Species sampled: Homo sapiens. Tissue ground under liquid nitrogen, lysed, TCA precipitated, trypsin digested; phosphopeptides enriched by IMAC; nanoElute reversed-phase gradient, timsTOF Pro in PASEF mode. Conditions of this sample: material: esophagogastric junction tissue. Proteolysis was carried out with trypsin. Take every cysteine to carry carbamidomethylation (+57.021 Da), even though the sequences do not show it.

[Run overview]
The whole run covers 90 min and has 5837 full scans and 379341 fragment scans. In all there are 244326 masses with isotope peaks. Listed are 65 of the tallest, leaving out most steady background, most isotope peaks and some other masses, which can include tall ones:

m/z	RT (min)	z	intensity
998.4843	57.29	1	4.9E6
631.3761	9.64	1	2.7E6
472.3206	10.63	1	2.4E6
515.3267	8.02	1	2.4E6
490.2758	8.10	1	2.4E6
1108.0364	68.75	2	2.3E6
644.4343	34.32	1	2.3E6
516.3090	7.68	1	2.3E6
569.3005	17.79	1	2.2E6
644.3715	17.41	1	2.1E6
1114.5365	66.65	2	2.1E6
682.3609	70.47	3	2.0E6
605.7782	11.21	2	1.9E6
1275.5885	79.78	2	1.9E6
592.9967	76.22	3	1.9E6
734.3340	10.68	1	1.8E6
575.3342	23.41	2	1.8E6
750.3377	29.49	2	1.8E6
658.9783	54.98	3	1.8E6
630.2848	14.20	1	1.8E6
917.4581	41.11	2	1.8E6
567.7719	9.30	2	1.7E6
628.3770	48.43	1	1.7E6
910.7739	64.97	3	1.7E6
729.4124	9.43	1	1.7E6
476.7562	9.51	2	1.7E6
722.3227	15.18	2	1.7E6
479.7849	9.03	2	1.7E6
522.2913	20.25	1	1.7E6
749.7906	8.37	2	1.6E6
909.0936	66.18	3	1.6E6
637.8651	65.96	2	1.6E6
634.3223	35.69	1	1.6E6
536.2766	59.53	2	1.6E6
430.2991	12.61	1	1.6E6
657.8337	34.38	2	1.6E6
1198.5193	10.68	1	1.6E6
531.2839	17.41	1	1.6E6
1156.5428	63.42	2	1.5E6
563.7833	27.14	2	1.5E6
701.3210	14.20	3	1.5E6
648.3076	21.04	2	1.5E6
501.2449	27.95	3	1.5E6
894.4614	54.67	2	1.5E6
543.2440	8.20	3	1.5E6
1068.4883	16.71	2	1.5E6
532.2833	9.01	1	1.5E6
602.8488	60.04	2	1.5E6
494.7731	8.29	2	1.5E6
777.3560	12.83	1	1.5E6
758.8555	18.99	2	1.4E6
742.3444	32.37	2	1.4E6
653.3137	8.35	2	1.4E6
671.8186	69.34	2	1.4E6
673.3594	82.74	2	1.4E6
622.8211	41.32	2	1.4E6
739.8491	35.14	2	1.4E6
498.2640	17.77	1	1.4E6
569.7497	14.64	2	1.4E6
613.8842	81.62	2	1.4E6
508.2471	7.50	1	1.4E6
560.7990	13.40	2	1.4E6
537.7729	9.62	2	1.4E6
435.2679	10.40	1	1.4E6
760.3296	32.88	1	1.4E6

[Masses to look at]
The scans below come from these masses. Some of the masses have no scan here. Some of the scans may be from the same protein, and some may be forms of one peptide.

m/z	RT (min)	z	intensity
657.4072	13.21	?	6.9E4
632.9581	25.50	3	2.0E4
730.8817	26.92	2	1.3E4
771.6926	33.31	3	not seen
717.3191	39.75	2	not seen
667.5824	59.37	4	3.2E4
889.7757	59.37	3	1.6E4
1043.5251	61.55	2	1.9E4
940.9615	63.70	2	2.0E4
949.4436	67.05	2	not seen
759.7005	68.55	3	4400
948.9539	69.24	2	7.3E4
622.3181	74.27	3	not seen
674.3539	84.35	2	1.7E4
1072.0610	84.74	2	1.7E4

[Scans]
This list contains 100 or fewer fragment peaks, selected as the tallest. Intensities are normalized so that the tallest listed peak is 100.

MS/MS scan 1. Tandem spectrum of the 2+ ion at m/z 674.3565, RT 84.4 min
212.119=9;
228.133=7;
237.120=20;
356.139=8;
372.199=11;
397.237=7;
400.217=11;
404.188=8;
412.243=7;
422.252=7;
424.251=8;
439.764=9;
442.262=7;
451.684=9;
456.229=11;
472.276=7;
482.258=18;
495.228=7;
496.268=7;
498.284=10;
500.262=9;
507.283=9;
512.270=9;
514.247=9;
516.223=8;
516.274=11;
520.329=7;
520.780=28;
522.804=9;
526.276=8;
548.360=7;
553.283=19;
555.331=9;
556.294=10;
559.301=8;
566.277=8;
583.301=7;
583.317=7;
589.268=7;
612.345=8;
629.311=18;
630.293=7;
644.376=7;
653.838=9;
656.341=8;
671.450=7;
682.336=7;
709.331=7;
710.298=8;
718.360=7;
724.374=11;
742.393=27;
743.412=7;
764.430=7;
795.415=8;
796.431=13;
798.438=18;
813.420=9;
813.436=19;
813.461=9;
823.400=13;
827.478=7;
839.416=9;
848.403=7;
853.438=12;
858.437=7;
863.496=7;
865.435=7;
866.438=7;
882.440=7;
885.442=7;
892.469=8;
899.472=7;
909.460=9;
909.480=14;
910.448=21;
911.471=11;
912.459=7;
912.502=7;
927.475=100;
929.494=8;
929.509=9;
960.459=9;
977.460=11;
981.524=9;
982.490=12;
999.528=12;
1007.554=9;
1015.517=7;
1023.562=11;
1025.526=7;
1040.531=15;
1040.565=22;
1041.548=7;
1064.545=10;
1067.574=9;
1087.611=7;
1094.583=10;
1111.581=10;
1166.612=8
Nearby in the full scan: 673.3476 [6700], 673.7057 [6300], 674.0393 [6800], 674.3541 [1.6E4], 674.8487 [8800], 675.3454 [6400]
Interpretation: LGTVEELANLAAF, 99%
Protein: 2,4-dienoyl-CoA reductase [(3E)-enoyl-CoA-producing], mitochondrial (DECR1, Q16698)
Peaks accounted for: 237.120 y2, 472.276 a5, 482.258 b5-H2O, 500.262 b5, 629.311 b6, 724.374 b7-H2O, 742.393 b7, 795.415 b8-H2O, 813.436 b8, 899.472 a9, 909.460 b9-H2O, 910.448 b9-NH3, 927.475 b9, 960.459 y9-NH3, 1040.565 b10, 1094.583 b11-NH3, 1111.581 b11

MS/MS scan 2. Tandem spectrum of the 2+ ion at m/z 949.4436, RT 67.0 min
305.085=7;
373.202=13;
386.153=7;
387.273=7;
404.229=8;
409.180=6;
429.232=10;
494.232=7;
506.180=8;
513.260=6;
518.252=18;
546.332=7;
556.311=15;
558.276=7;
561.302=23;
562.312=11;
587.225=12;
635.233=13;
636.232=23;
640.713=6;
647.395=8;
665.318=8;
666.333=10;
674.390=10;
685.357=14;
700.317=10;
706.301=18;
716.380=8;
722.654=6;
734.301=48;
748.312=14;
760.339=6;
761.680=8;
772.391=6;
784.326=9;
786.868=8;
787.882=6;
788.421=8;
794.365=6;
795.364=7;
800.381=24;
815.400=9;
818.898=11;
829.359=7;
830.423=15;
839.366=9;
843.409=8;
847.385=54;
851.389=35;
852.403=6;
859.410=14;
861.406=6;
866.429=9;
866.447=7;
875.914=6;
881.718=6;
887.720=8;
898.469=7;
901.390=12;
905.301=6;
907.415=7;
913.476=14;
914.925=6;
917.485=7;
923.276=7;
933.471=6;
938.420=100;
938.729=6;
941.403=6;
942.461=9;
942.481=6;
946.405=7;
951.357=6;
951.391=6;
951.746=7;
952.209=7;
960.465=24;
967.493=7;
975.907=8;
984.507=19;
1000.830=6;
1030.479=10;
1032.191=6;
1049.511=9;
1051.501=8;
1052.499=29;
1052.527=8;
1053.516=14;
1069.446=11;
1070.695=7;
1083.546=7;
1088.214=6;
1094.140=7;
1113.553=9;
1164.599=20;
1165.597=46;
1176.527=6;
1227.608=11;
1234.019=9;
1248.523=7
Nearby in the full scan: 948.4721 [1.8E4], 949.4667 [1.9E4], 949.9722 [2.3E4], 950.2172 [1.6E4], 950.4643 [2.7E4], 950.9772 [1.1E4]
Interpretation: FDGGEEVLISGEFN[Deamidated]DLR, 90%
Protein: 2,4-dienoyl-CoA reductase [(3E)-enoyl-CoA-producing], mitochondrial (DECR1, Q16698)
Peaks accounted for: 506.180 b5, 518.252 y4, 635.233 b6, 665.318 y5, 706.301 a7, 734.301 b7, 794.365 y6, 829.359 b8-H2O, 847.385 b8, 851.389 y7, 875.914 y16 2+, 938.420 y8, 942.461 b9-H2O, 960.465 b9, 1051.501 y9, 1164.599 y10

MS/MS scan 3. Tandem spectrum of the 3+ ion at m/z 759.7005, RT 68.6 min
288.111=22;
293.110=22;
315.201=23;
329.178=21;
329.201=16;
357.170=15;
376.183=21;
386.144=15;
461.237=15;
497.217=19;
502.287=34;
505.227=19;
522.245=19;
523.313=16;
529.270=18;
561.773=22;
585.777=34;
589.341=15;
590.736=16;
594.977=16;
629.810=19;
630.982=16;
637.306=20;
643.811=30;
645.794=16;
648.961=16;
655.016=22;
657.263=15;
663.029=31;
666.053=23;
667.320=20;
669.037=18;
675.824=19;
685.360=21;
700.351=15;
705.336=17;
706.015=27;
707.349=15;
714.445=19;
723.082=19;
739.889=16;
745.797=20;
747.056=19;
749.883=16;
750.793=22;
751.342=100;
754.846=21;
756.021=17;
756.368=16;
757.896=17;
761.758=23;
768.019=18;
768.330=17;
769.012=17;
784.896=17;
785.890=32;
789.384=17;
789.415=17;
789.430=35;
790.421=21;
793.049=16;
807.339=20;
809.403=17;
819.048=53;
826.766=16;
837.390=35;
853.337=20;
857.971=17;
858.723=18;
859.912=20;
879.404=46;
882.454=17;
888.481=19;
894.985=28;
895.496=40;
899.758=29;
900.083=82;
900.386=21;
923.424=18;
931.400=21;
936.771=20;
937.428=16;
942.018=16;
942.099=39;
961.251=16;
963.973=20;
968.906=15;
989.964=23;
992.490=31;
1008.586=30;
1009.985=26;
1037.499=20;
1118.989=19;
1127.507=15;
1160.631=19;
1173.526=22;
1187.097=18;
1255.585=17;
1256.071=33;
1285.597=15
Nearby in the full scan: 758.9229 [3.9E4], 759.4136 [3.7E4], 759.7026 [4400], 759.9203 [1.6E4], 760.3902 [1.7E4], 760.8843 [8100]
Interpretation: YPQCLHMLELLQYEHFR, 90%
Protein: Mediator of RNA polymerase II transcription subunit 31 (MED31, Q9Y3C7)
Peaks accounted for: 376.183 y5 2+, 522.245 b8 2+, 739.889 y11 2+, 751.342 y5, 879.404 y6, 992.490 y7, 1285.597 b10

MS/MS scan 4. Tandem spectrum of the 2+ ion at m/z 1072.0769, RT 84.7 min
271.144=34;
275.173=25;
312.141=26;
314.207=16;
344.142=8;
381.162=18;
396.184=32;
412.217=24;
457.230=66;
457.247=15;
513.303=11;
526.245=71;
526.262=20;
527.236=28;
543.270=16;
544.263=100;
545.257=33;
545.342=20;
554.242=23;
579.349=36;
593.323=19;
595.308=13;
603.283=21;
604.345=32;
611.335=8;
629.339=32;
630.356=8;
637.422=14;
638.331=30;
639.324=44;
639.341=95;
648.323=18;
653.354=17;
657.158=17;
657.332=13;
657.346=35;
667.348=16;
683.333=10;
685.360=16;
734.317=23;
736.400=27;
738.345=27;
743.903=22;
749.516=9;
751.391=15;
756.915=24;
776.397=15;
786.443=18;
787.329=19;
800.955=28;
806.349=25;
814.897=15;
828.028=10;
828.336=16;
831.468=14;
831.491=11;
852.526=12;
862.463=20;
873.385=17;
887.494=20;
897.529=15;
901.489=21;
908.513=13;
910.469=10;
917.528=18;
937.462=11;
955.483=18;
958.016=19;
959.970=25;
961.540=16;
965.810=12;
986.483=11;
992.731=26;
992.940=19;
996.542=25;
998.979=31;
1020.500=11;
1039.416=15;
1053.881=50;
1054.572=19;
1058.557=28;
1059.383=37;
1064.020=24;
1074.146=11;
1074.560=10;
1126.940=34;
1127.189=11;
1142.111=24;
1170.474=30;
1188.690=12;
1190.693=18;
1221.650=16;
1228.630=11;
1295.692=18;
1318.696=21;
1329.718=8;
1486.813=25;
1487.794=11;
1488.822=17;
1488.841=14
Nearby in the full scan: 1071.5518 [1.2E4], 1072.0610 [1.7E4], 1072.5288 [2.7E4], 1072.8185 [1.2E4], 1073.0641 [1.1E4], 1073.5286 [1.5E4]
Interpretation: LDDLSLPSNPFLCGILIQK, 90%
Protein: Zinc finger FYVE domain-containing protein 16 (ZFYVE16, Q7Z3T8)
Peaks accounted for: 275.173 y2, 314.207 internal-LSL, 344.142 b3, 412.217 internal-LPSN, 457.230 b4, 526.245 b5-H2O, 544.263 b5, 639.341 b6-H2O, 657.346 b6, 736.400 b7-H2O, 743.903 y13 2+, 831.468 y7, 937.462 b9-H2O, 955.483 b9, 958.016 y17 2+, 1188.690 y10, 1486.813 y13

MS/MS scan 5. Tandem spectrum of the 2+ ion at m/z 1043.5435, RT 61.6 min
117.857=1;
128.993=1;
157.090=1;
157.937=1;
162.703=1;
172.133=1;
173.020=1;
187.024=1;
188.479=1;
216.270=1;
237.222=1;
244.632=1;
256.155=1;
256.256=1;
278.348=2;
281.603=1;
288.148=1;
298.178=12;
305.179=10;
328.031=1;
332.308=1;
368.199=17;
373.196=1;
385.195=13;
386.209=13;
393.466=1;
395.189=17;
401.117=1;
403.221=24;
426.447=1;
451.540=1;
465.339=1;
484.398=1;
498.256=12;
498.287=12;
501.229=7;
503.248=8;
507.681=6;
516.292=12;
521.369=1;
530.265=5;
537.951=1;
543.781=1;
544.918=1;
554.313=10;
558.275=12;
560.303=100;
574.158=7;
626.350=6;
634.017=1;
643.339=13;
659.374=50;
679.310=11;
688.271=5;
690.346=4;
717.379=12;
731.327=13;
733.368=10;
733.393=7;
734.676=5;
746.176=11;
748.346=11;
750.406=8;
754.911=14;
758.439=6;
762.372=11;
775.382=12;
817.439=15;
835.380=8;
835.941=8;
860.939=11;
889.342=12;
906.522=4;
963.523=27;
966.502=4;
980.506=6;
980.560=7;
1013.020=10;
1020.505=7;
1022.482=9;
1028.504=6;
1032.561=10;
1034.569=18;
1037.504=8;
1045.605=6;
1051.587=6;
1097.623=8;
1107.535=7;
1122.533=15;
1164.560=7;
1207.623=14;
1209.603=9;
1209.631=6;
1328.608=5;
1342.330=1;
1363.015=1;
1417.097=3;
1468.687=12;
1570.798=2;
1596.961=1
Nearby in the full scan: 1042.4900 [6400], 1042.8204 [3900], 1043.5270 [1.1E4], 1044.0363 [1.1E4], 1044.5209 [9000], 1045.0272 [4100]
Interpretation: SITTIYAETGSGFVVPSASAK, 99%
Protein: 2,4-dienoyl-CoA reductase [(3E)-enoyl-CoA-producing], mitochondrial (DECR1, Q16698)
Peaks accounted for: 305.179 y3, 403.221 b4, 498.287 b5-H2O, 560.303 y6, 659.374 y7, 750.406 b7, 758.439 y8, 980.506 b9, 1037.504 b10, 1207.623 y13, 1570.798 y16

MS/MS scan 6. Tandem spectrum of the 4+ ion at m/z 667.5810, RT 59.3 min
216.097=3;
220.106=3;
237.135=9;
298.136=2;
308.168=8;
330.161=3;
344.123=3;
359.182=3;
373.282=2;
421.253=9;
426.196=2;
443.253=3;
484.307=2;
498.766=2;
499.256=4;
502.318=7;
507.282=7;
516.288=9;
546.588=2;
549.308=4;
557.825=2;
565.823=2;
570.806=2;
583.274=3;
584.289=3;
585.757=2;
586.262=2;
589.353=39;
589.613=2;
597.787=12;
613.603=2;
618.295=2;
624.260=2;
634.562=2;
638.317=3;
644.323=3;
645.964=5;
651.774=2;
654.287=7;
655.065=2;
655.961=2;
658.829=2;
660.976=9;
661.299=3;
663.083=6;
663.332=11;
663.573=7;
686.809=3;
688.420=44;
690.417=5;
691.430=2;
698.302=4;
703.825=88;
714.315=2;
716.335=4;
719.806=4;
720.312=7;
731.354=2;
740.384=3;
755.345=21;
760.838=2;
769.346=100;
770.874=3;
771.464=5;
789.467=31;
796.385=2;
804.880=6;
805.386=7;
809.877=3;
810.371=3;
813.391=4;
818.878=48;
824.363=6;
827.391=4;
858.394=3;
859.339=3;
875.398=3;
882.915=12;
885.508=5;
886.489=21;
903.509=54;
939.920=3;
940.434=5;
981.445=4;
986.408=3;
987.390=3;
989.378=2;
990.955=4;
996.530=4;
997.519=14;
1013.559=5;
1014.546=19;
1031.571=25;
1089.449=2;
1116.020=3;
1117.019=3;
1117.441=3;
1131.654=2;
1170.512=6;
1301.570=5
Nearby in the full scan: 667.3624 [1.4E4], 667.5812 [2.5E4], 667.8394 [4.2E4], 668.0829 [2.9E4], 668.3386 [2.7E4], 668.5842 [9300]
Interpretation: VHAIQCDVRDPDMVQNTVSELIK, 99%
Protein: 2,4-dienoyl-CoA reductase [(3E)-enoyl-CoA-producing], mitochondrial (DECR1, Q16698)
Peaks accounted for: 216.097 internal-NT, 237.135 b2, 308.168 b3, 344.123 internal-PDM, 373.282 y3, 421.253 b4, 443.253 y8-H2O 2+, 484.307 y4-H2O, 502.318 y4, 507.282 y9-H2O 2+, 516.288 y9 2+, 549.308 b5, 565.823 y10 2+, 589.353 y5, 597.787 b10 2+, 663.083 p-H2O 4+, 663.332 p-NH3 4+, 688.420 y6, 703.825 b12 2+, 760.838 b13-NH3 2+, 769.346 b13 2+, 771.464 y7-H2O, 789.467 y7, 809.877 b14-H2O 2+, 810.371 b14-NH3 2+, 818.878 b14 2+, 824.363 b7, 882.915 b15 2+, 885.508 y8-H2O, 886.489 y8-NH3, 903.509 y8, 939.920 b16 2+, 981.445 b17-H2O 2+, 1013.559 y9-H2O, 1014.546 y9-NH3, 1031.571 y9

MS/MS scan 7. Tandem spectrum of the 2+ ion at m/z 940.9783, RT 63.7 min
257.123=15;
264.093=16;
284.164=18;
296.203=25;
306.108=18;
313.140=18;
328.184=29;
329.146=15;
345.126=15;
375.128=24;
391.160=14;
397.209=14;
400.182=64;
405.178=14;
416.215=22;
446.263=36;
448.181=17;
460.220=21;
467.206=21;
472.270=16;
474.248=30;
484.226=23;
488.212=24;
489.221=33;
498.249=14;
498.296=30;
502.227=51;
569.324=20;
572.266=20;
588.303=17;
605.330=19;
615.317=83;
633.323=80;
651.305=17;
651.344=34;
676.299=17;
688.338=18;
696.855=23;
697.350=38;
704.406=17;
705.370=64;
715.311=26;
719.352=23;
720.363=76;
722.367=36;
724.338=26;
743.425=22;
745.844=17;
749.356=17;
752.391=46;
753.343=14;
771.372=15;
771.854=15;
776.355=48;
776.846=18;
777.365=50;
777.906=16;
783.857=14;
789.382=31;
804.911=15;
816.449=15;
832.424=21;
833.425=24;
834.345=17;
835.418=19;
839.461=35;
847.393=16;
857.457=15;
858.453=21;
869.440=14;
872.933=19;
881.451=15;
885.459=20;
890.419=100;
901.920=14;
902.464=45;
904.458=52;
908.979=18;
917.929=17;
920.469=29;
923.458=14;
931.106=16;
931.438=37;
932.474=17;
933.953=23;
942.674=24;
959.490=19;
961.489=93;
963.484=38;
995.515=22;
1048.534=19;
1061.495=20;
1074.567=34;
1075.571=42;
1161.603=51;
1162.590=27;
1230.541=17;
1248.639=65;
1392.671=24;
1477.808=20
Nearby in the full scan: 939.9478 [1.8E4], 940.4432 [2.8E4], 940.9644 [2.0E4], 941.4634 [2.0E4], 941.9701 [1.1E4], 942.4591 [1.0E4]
Interpretation: GM[Oxidation]TTLLSSLGAQCVIASR, 90%
Protein: 2,4-dienoyl-CoA reductase [(3E)-enoyl-CoA-producing], mitochondrial (DECR1, Q16698)
Peaks accounted for: 257.123 internal-GAQ, 306.108 b3, 502.227 b5-H2O, 569.324 b6-CH4SO, 605.330 a6, 615.317 b6-H2O, 633.323 b6, 688.338 y6-NH3, 705.370 y6, 720.363 b7, 789.382 b8-H2O, 833.425 y7, 902.464 b9-H2O, 904.458 y8, 908.979 p-CH4SO 2+, 920.469 b9, 932.474 p-NH3 2+, 959.490 b10-H2O, 961.489 y9, 1048.534 b11, 1074.567 y10, 1075.571 y10 isotope, 1161.603 y11, 1248.639 y12
Looks chimeric with: IDVCPENAEVTLTDFR, charge 2, m/z 939.95; its peaks: 328.184 b3, 488.212 b4, 651.344 y5, 752.391 y6

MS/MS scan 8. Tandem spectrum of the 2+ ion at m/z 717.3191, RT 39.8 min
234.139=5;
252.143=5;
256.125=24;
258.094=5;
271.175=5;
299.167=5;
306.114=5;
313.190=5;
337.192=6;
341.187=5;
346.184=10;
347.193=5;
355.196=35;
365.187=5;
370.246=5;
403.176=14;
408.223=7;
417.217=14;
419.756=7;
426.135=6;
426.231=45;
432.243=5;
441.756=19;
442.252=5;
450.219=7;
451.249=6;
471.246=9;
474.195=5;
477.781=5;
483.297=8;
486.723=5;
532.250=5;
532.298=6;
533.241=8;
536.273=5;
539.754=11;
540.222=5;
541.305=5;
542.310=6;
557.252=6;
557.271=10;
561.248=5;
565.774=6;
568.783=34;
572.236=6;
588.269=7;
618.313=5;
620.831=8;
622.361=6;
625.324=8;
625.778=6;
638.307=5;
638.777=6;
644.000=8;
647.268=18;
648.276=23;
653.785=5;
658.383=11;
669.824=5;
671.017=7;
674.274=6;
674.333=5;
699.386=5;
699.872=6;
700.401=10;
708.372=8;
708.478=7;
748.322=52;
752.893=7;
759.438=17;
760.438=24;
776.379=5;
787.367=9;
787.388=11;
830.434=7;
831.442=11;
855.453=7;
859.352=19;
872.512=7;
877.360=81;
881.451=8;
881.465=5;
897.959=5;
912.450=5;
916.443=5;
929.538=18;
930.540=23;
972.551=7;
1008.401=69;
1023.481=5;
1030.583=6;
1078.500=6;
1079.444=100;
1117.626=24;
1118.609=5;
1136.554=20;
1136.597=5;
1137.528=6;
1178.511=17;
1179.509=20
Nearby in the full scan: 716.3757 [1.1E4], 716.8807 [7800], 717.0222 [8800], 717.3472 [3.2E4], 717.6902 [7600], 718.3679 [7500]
Interpretation: [Acetyl]-AAAVAMETDDAGNR, 99%
Protein: Mediator of RNA polymerase II transcription subunit 31 (MED31, Q9Y3C7)
Peaks accounted for: 256.125 b3, 337.192 b4-H2O, 346.184 y3, 355.196 b4, 408.223 b5-H2O, 417.217 y4, 426.231 b5, 532.250 y5, 540.222 y10 2+, 557.271 b6, 647.268 y6, 748.322 y7, 787.367 b8, 859.352 y8-H2O, 877.360 y8, 1008.401 y9, 1079.444 y10, 1178.511 y11, 1179.509 y11 isotope
Looks chimeric with: DTVSTGLTGAVNVAK, charge 2, m/z 716.88; its peaks: 561.248 b6, 658.383 y7, 674.333 b7, 759.438 y8, 872.512 y9, 929.538 y10, 1030.583 y11

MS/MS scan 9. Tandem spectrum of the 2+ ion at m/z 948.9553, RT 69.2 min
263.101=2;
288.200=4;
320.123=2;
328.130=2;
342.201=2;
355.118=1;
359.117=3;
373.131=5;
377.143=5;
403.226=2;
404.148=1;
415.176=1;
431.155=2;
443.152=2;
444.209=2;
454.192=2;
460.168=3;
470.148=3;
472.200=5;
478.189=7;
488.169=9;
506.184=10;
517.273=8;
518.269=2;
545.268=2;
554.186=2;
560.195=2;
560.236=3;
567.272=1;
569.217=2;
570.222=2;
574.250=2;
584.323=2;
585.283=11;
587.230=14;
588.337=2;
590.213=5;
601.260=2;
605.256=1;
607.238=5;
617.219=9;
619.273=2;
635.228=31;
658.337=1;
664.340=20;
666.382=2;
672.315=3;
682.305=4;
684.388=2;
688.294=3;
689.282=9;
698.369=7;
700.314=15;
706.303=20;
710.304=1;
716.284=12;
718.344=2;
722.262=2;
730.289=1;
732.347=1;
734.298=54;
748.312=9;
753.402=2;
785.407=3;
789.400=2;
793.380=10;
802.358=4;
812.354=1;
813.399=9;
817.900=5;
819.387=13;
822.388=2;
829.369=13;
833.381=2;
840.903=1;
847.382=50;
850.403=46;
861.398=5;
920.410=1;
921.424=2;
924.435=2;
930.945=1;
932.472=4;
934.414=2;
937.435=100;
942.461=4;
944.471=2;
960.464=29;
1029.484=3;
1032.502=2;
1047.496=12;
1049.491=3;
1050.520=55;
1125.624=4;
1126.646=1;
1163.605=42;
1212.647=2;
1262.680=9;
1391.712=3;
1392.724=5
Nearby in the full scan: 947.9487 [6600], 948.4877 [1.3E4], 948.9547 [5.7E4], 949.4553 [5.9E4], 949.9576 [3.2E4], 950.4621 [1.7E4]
Relative to scan 2, this peptide measures about 0.98 Da lighter. Recurring here: that scan's b5, b6, b7, b8 and b9. Moved by the same mass: scan 2's y4 to 517.273, y5 to 664.340, y6 to 793.380, y7 to 850.403, y8 to 937.435.
Interpretation: FDGGEEVLISGEFNDLR, 99%
Protein: 2,4-dienoyl-CoA reductase [(3E)-enoyl-CoA-producing], mitochondrial (DECR1, Q16698)
Peaks accounted for: 263.101 b2, 288.200 y2, 320.123 b3, 342.201 internal-EVL, 359.117 internal-DGGE, 373.131 internal-GGEE, 377.143 b4, 403.226 y3, 478.189 a5, 506.184 b5, 517.273 y4, 607.238 a6, 617.219 b6-H2O, 635.228 b6, 664.340 y5, 706.303 a7, 716.284 b7-H2O, 734.298 b7, 789.400 y14 2+, 793.380 y6, 817.900 y15 2+, 819.387 a8, 829.369 b8-H2O, 833.381 y7-NH3, 847.382 b8, 850.403 y7, 920.410 y8-NH3, 932.472 a9, 937.435 y8, 942.461 b9-H2O, 960.464 b9, 1029.484 b10-H2O, 1032.502 y9-H2O, 1047.496 b10, 1050.520 y9, 1163.605 y10, 1262.680 y11, 1391.712 y12, 1392.724 y12 isotope

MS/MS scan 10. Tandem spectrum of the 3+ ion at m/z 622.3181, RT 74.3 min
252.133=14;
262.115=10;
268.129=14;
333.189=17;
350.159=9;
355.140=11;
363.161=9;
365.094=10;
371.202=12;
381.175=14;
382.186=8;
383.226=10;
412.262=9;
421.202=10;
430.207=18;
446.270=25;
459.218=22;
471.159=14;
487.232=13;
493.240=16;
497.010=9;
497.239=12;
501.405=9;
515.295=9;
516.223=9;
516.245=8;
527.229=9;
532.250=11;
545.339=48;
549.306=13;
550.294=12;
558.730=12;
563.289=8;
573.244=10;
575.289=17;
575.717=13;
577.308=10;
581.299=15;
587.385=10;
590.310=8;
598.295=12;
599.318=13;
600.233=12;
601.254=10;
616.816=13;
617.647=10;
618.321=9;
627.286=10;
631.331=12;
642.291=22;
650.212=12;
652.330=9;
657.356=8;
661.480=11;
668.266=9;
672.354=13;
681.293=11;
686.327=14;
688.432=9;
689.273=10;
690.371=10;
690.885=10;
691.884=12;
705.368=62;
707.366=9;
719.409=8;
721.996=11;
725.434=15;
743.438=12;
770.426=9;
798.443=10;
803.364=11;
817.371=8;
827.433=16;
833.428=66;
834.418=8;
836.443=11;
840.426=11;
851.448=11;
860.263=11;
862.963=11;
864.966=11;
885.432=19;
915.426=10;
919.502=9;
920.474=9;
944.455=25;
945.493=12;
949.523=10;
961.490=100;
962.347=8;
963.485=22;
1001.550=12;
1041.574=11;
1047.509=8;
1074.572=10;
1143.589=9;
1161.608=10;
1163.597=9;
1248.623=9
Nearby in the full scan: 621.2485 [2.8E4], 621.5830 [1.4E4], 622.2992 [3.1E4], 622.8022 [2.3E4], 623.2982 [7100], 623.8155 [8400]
Compared with scan 7, this peptide measures about 16.01 Da lighter. Recurring here: that scan's y6, y7, y10, y11 and y12.
Interpretation: GMTTLLSSLGAQCVIASR, 99%
Protein: 2,4-dienoyl-CoA reductase [(3E)-enoyl-CoA-producing], mitochondrial (DECR1, Q16698)
Peaks accounted for: 333.189 y3, 446.270 y4, 545.339 y5, 581.299 y11 2+, 599.318 b6-H2O, 672.354 y13-H2O 2+, 705.368 y6, 833.428 y7, 944.455 y9-NH3, 961.490 b10, 1074.572 y10, 1143.589 b12-NH3, 1161.608 y11, 1248.623 y12

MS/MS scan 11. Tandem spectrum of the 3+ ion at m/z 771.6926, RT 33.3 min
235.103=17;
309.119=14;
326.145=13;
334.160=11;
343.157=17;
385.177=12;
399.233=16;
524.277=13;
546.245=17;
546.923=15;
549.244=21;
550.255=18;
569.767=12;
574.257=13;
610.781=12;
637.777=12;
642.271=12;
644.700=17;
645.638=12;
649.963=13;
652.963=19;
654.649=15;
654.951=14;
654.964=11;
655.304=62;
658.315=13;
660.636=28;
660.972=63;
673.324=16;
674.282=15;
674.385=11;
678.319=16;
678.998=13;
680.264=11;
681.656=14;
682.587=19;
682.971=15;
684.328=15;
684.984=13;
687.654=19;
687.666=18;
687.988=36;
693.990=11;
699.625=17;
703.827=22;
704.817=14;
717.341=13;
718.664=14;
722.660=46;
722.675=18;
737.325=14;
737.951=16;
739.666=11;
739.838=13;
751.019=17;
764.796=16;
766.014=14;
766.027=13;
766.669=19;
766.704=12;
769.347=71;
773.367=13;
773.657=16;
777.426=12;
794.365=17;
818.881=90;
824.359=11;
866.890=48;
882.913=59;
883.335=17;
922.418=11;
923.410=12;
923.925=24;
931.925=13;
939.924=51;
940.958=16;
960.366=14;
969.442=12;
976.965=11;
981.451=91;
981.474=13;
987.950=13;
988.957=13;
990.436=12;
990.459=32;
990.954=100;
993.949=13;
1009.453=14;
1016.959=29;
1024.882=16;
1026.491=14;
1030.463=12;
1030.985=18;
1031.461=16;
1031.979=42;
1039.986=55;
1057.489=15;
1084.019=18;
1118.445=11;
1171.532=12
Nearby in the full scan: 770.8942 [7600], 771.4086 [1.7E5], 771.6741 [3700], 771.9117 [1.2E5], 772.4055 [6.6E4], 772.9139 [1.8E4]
Compared with scan 6, the neutral mass is about 354.24 Da lighter. The peaks in common include that scan's b7, b12 2+, b13 2+, b14 2+, b15 2+ and b16 2+.
Interpretation: VHAIQCDVRDPDMVQNTVSE, 75%
Protein: 2,4-dienoyl-CoA reductase [(3E)-enoyl-CoA-producing], mitochondrial (DECR1, Q16698), if the peptide is right
Peaks accounted for: 334.160 y3, 549.244 y5, 703.827 b12 2+, 766.014 p-NH3 3+, 769.347 b13 2+, 818.881 b14 2+, 824.359 b7, 882.913 b15 2+, 939.924 b16 2+, 981.451 b17-H2O 2+, 990.459 b17 2+, 1030.463 y18-NH3 2+, 1030.985 b18-H2O 2+, 1031.461 b18-NH3 2+, 1039.986 b18 2+

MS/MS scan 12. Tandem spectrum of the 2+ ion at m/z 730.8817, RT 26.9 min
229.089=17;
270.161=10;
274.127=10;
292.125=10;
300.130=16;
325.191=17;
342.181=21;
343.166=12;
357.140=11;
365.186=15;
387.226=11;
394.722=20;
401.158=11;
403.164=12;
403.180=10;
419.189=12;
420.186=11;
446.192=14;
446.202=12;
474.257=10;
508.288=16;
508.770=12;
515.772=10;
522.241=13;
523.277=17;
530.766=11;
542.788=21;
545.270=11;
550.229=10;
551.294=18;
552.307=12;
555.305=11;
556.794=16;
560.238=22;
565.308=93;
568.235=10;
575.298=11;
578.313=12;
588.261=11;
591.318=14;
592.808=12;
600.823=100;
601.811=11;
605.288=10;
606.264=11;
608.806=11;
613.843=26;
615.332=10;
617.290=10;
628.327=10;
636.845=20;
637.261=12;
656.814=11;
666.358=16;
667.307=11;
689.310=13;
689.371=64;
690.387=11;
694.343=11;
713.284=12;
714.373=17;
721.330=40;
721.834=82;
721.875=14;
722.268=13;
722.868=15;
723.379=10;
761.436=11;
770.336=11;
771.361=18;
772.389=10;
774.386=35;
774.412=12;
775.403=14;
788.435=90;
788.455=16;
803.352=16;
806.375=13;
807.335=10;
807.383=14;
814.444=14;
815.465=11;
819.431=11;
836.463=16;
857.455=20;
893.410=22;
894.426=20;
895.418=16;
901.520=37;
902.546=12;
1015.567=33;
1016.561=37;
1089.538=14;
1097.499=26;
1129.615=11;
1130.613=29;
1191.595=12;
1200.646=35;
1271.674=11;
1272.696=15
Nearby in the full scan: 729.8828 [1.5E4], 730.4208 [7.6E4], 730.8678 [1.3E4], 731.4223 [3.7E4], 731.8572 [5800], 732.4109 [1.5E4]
Interpretation: VAGHPNIVINNAAGN, 99%
Protein: 2,4-dienoyl-CoA reductase [(3E)-enoyl-CoA-producing], mitochondrial (DECR1, Q16698)
Peaks accounted for: 300.130 internal-NNA, 365.186 b4, 394.722 b8 2+, 446.202 y5, 508.288 b10 2+, 556.794 b11-NH3 2+, 560.238 y6, 565.308 b11 2+, 600.823 b12 2+, 608.806 y12-NH3 2+, 689.371 b7, 721.875 p-H2O 2+, 772.389 y8, 788.435 b8, 901.520 b9, 1015.567 b10, 1129.615 b11, 1200.646 b12, 1271.674 b13

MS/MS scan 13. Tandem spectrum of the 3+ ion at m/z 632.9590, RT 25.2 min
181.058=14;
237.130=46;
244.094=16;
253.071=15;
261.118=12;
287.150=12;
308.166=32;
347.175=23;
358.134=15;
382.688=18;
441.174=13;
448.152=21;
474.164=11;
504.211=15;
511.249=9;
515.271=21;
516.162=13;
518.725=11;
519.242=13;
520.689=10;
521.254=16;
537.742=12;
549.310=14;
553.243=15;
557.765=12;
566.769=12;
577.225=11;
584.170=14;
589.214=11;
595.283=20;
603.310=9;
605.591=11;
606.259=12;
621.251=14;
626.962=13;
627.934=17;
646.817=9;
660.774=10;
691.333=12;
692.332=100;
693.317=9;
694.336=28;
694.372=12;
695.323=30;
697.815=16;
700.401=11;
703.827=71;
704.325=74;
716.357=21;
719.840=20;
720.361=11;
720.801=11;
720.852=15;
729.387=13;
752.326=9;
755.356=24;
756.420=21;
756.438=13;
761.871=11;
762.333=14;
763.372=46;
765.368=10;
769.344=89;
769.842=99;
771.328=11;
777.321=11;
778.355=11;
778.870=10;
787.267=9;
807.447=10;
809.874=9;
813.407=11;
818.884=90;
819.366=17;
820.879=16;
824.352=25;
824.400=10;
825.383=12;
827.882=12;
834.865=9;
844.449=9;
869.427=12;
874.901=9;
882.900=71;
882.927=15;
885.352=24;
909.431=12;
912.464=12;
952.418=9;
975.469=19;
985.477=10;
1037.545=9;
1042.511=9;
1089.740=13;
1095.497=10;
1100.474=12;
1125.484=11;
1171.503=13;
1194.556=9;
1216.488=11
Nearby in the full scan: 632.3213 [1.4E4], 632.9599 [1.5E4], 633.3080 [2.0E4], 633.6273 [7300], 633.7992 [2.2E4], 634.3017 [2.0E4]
Relative to scan 6, the neutral mass is about 770.44 Da lighter. Shared peaks include scan 6's b2, b3, b5, b7, b12 2+, b13 2+, b14 2+ and b15 2+.
Interpretation: VHAIQCDVRDPDMVQN, 99%
Protein: 2,4-dienoyl-CoA reductase [(3E)-enoyl-CoA-producing], mitochondrial (DECR1, Q16698)
Peaks accounted for: 237.130 b2, 244.094 y2-NH3, 261.118 y2, 308.166 b3, 549.310 b5, 589.214 y5-NH3, 606.259 y5, 626.962 p-H2O 3+, 691.333 b6-H2O, 695.323 b12-NH3 2+, 703.827 b12 2+, 704.325 b12 2+ isotope, 769.344 b13 2+, 769.842 b13 2+ isotope, 809.874 b14-H2O 2+, 818.884 b14 2+, 824.352 b7, 882.900 b15 2+, 1171.503 y10-NH3, 1194.556 b10

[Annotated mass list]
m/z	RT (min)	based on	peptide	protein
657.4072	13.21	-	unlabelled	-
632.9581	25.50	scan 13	VHAIQCDVRDPDMVQN	DECR1
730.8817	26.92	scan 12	VAGHPNIVINNAAGN	DECR1
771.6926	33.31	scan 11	VHAIQCDVRDPDMVQNTVSE (uncertain)	DECR1, if the peptide is right
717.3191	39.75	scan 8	[Acetyl]-AAAVAMETDDAGNR	MED31
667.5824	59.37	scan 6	VHAIQCDVRDPDMVQNTVSELIK	DECR1
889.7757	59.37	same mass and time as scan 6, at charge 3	VHAIQCDVRDPDMVQNTVSELIK	DECR1
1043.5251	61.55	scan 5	SITTIYAETGSGFVVPSASAK	DECR1
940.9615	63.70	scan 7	GM[Oxidation]TTLLSSLGAQCVIASR	DECR1
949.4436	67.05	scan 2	FDGGEEVLISGEFN[Deamidated]DLR	DECR1
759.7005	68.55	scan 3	YPQCLHMLELLQYEHFR	MED31
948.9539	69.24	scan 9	FDGGEEVLISGEFNDLR	DECR1
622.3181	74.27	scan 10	GMTTLLSSLGAQCVIASR	DECR1
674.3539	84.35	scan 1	LGTVEELANLAAF	DECR1
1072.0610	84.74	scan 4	LDDLSLPSNPFLCGILIQK	ZFYVE16

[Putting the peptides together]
- Scans 1, 2, 5, 6, 7, 9, 10, 12 and 13: 7 peptides of 2,4-dienoyl-CoA reductase [(3E)-enoyl-CoA-producing], mitochondrial (DECR1, Q16698). These scans cover residues 74-91, 111-148, 194-214, 271-283 and 299-315 of its 335 residues. Scan 11 may belong here too.
- Scans 3 and 8: 2 peptides of Mediator of RNA polymerase II transcription subunit 31 (MED31, Q9Y3C7). These scans cover residues 2-15 and 69-85 of its 131 residues.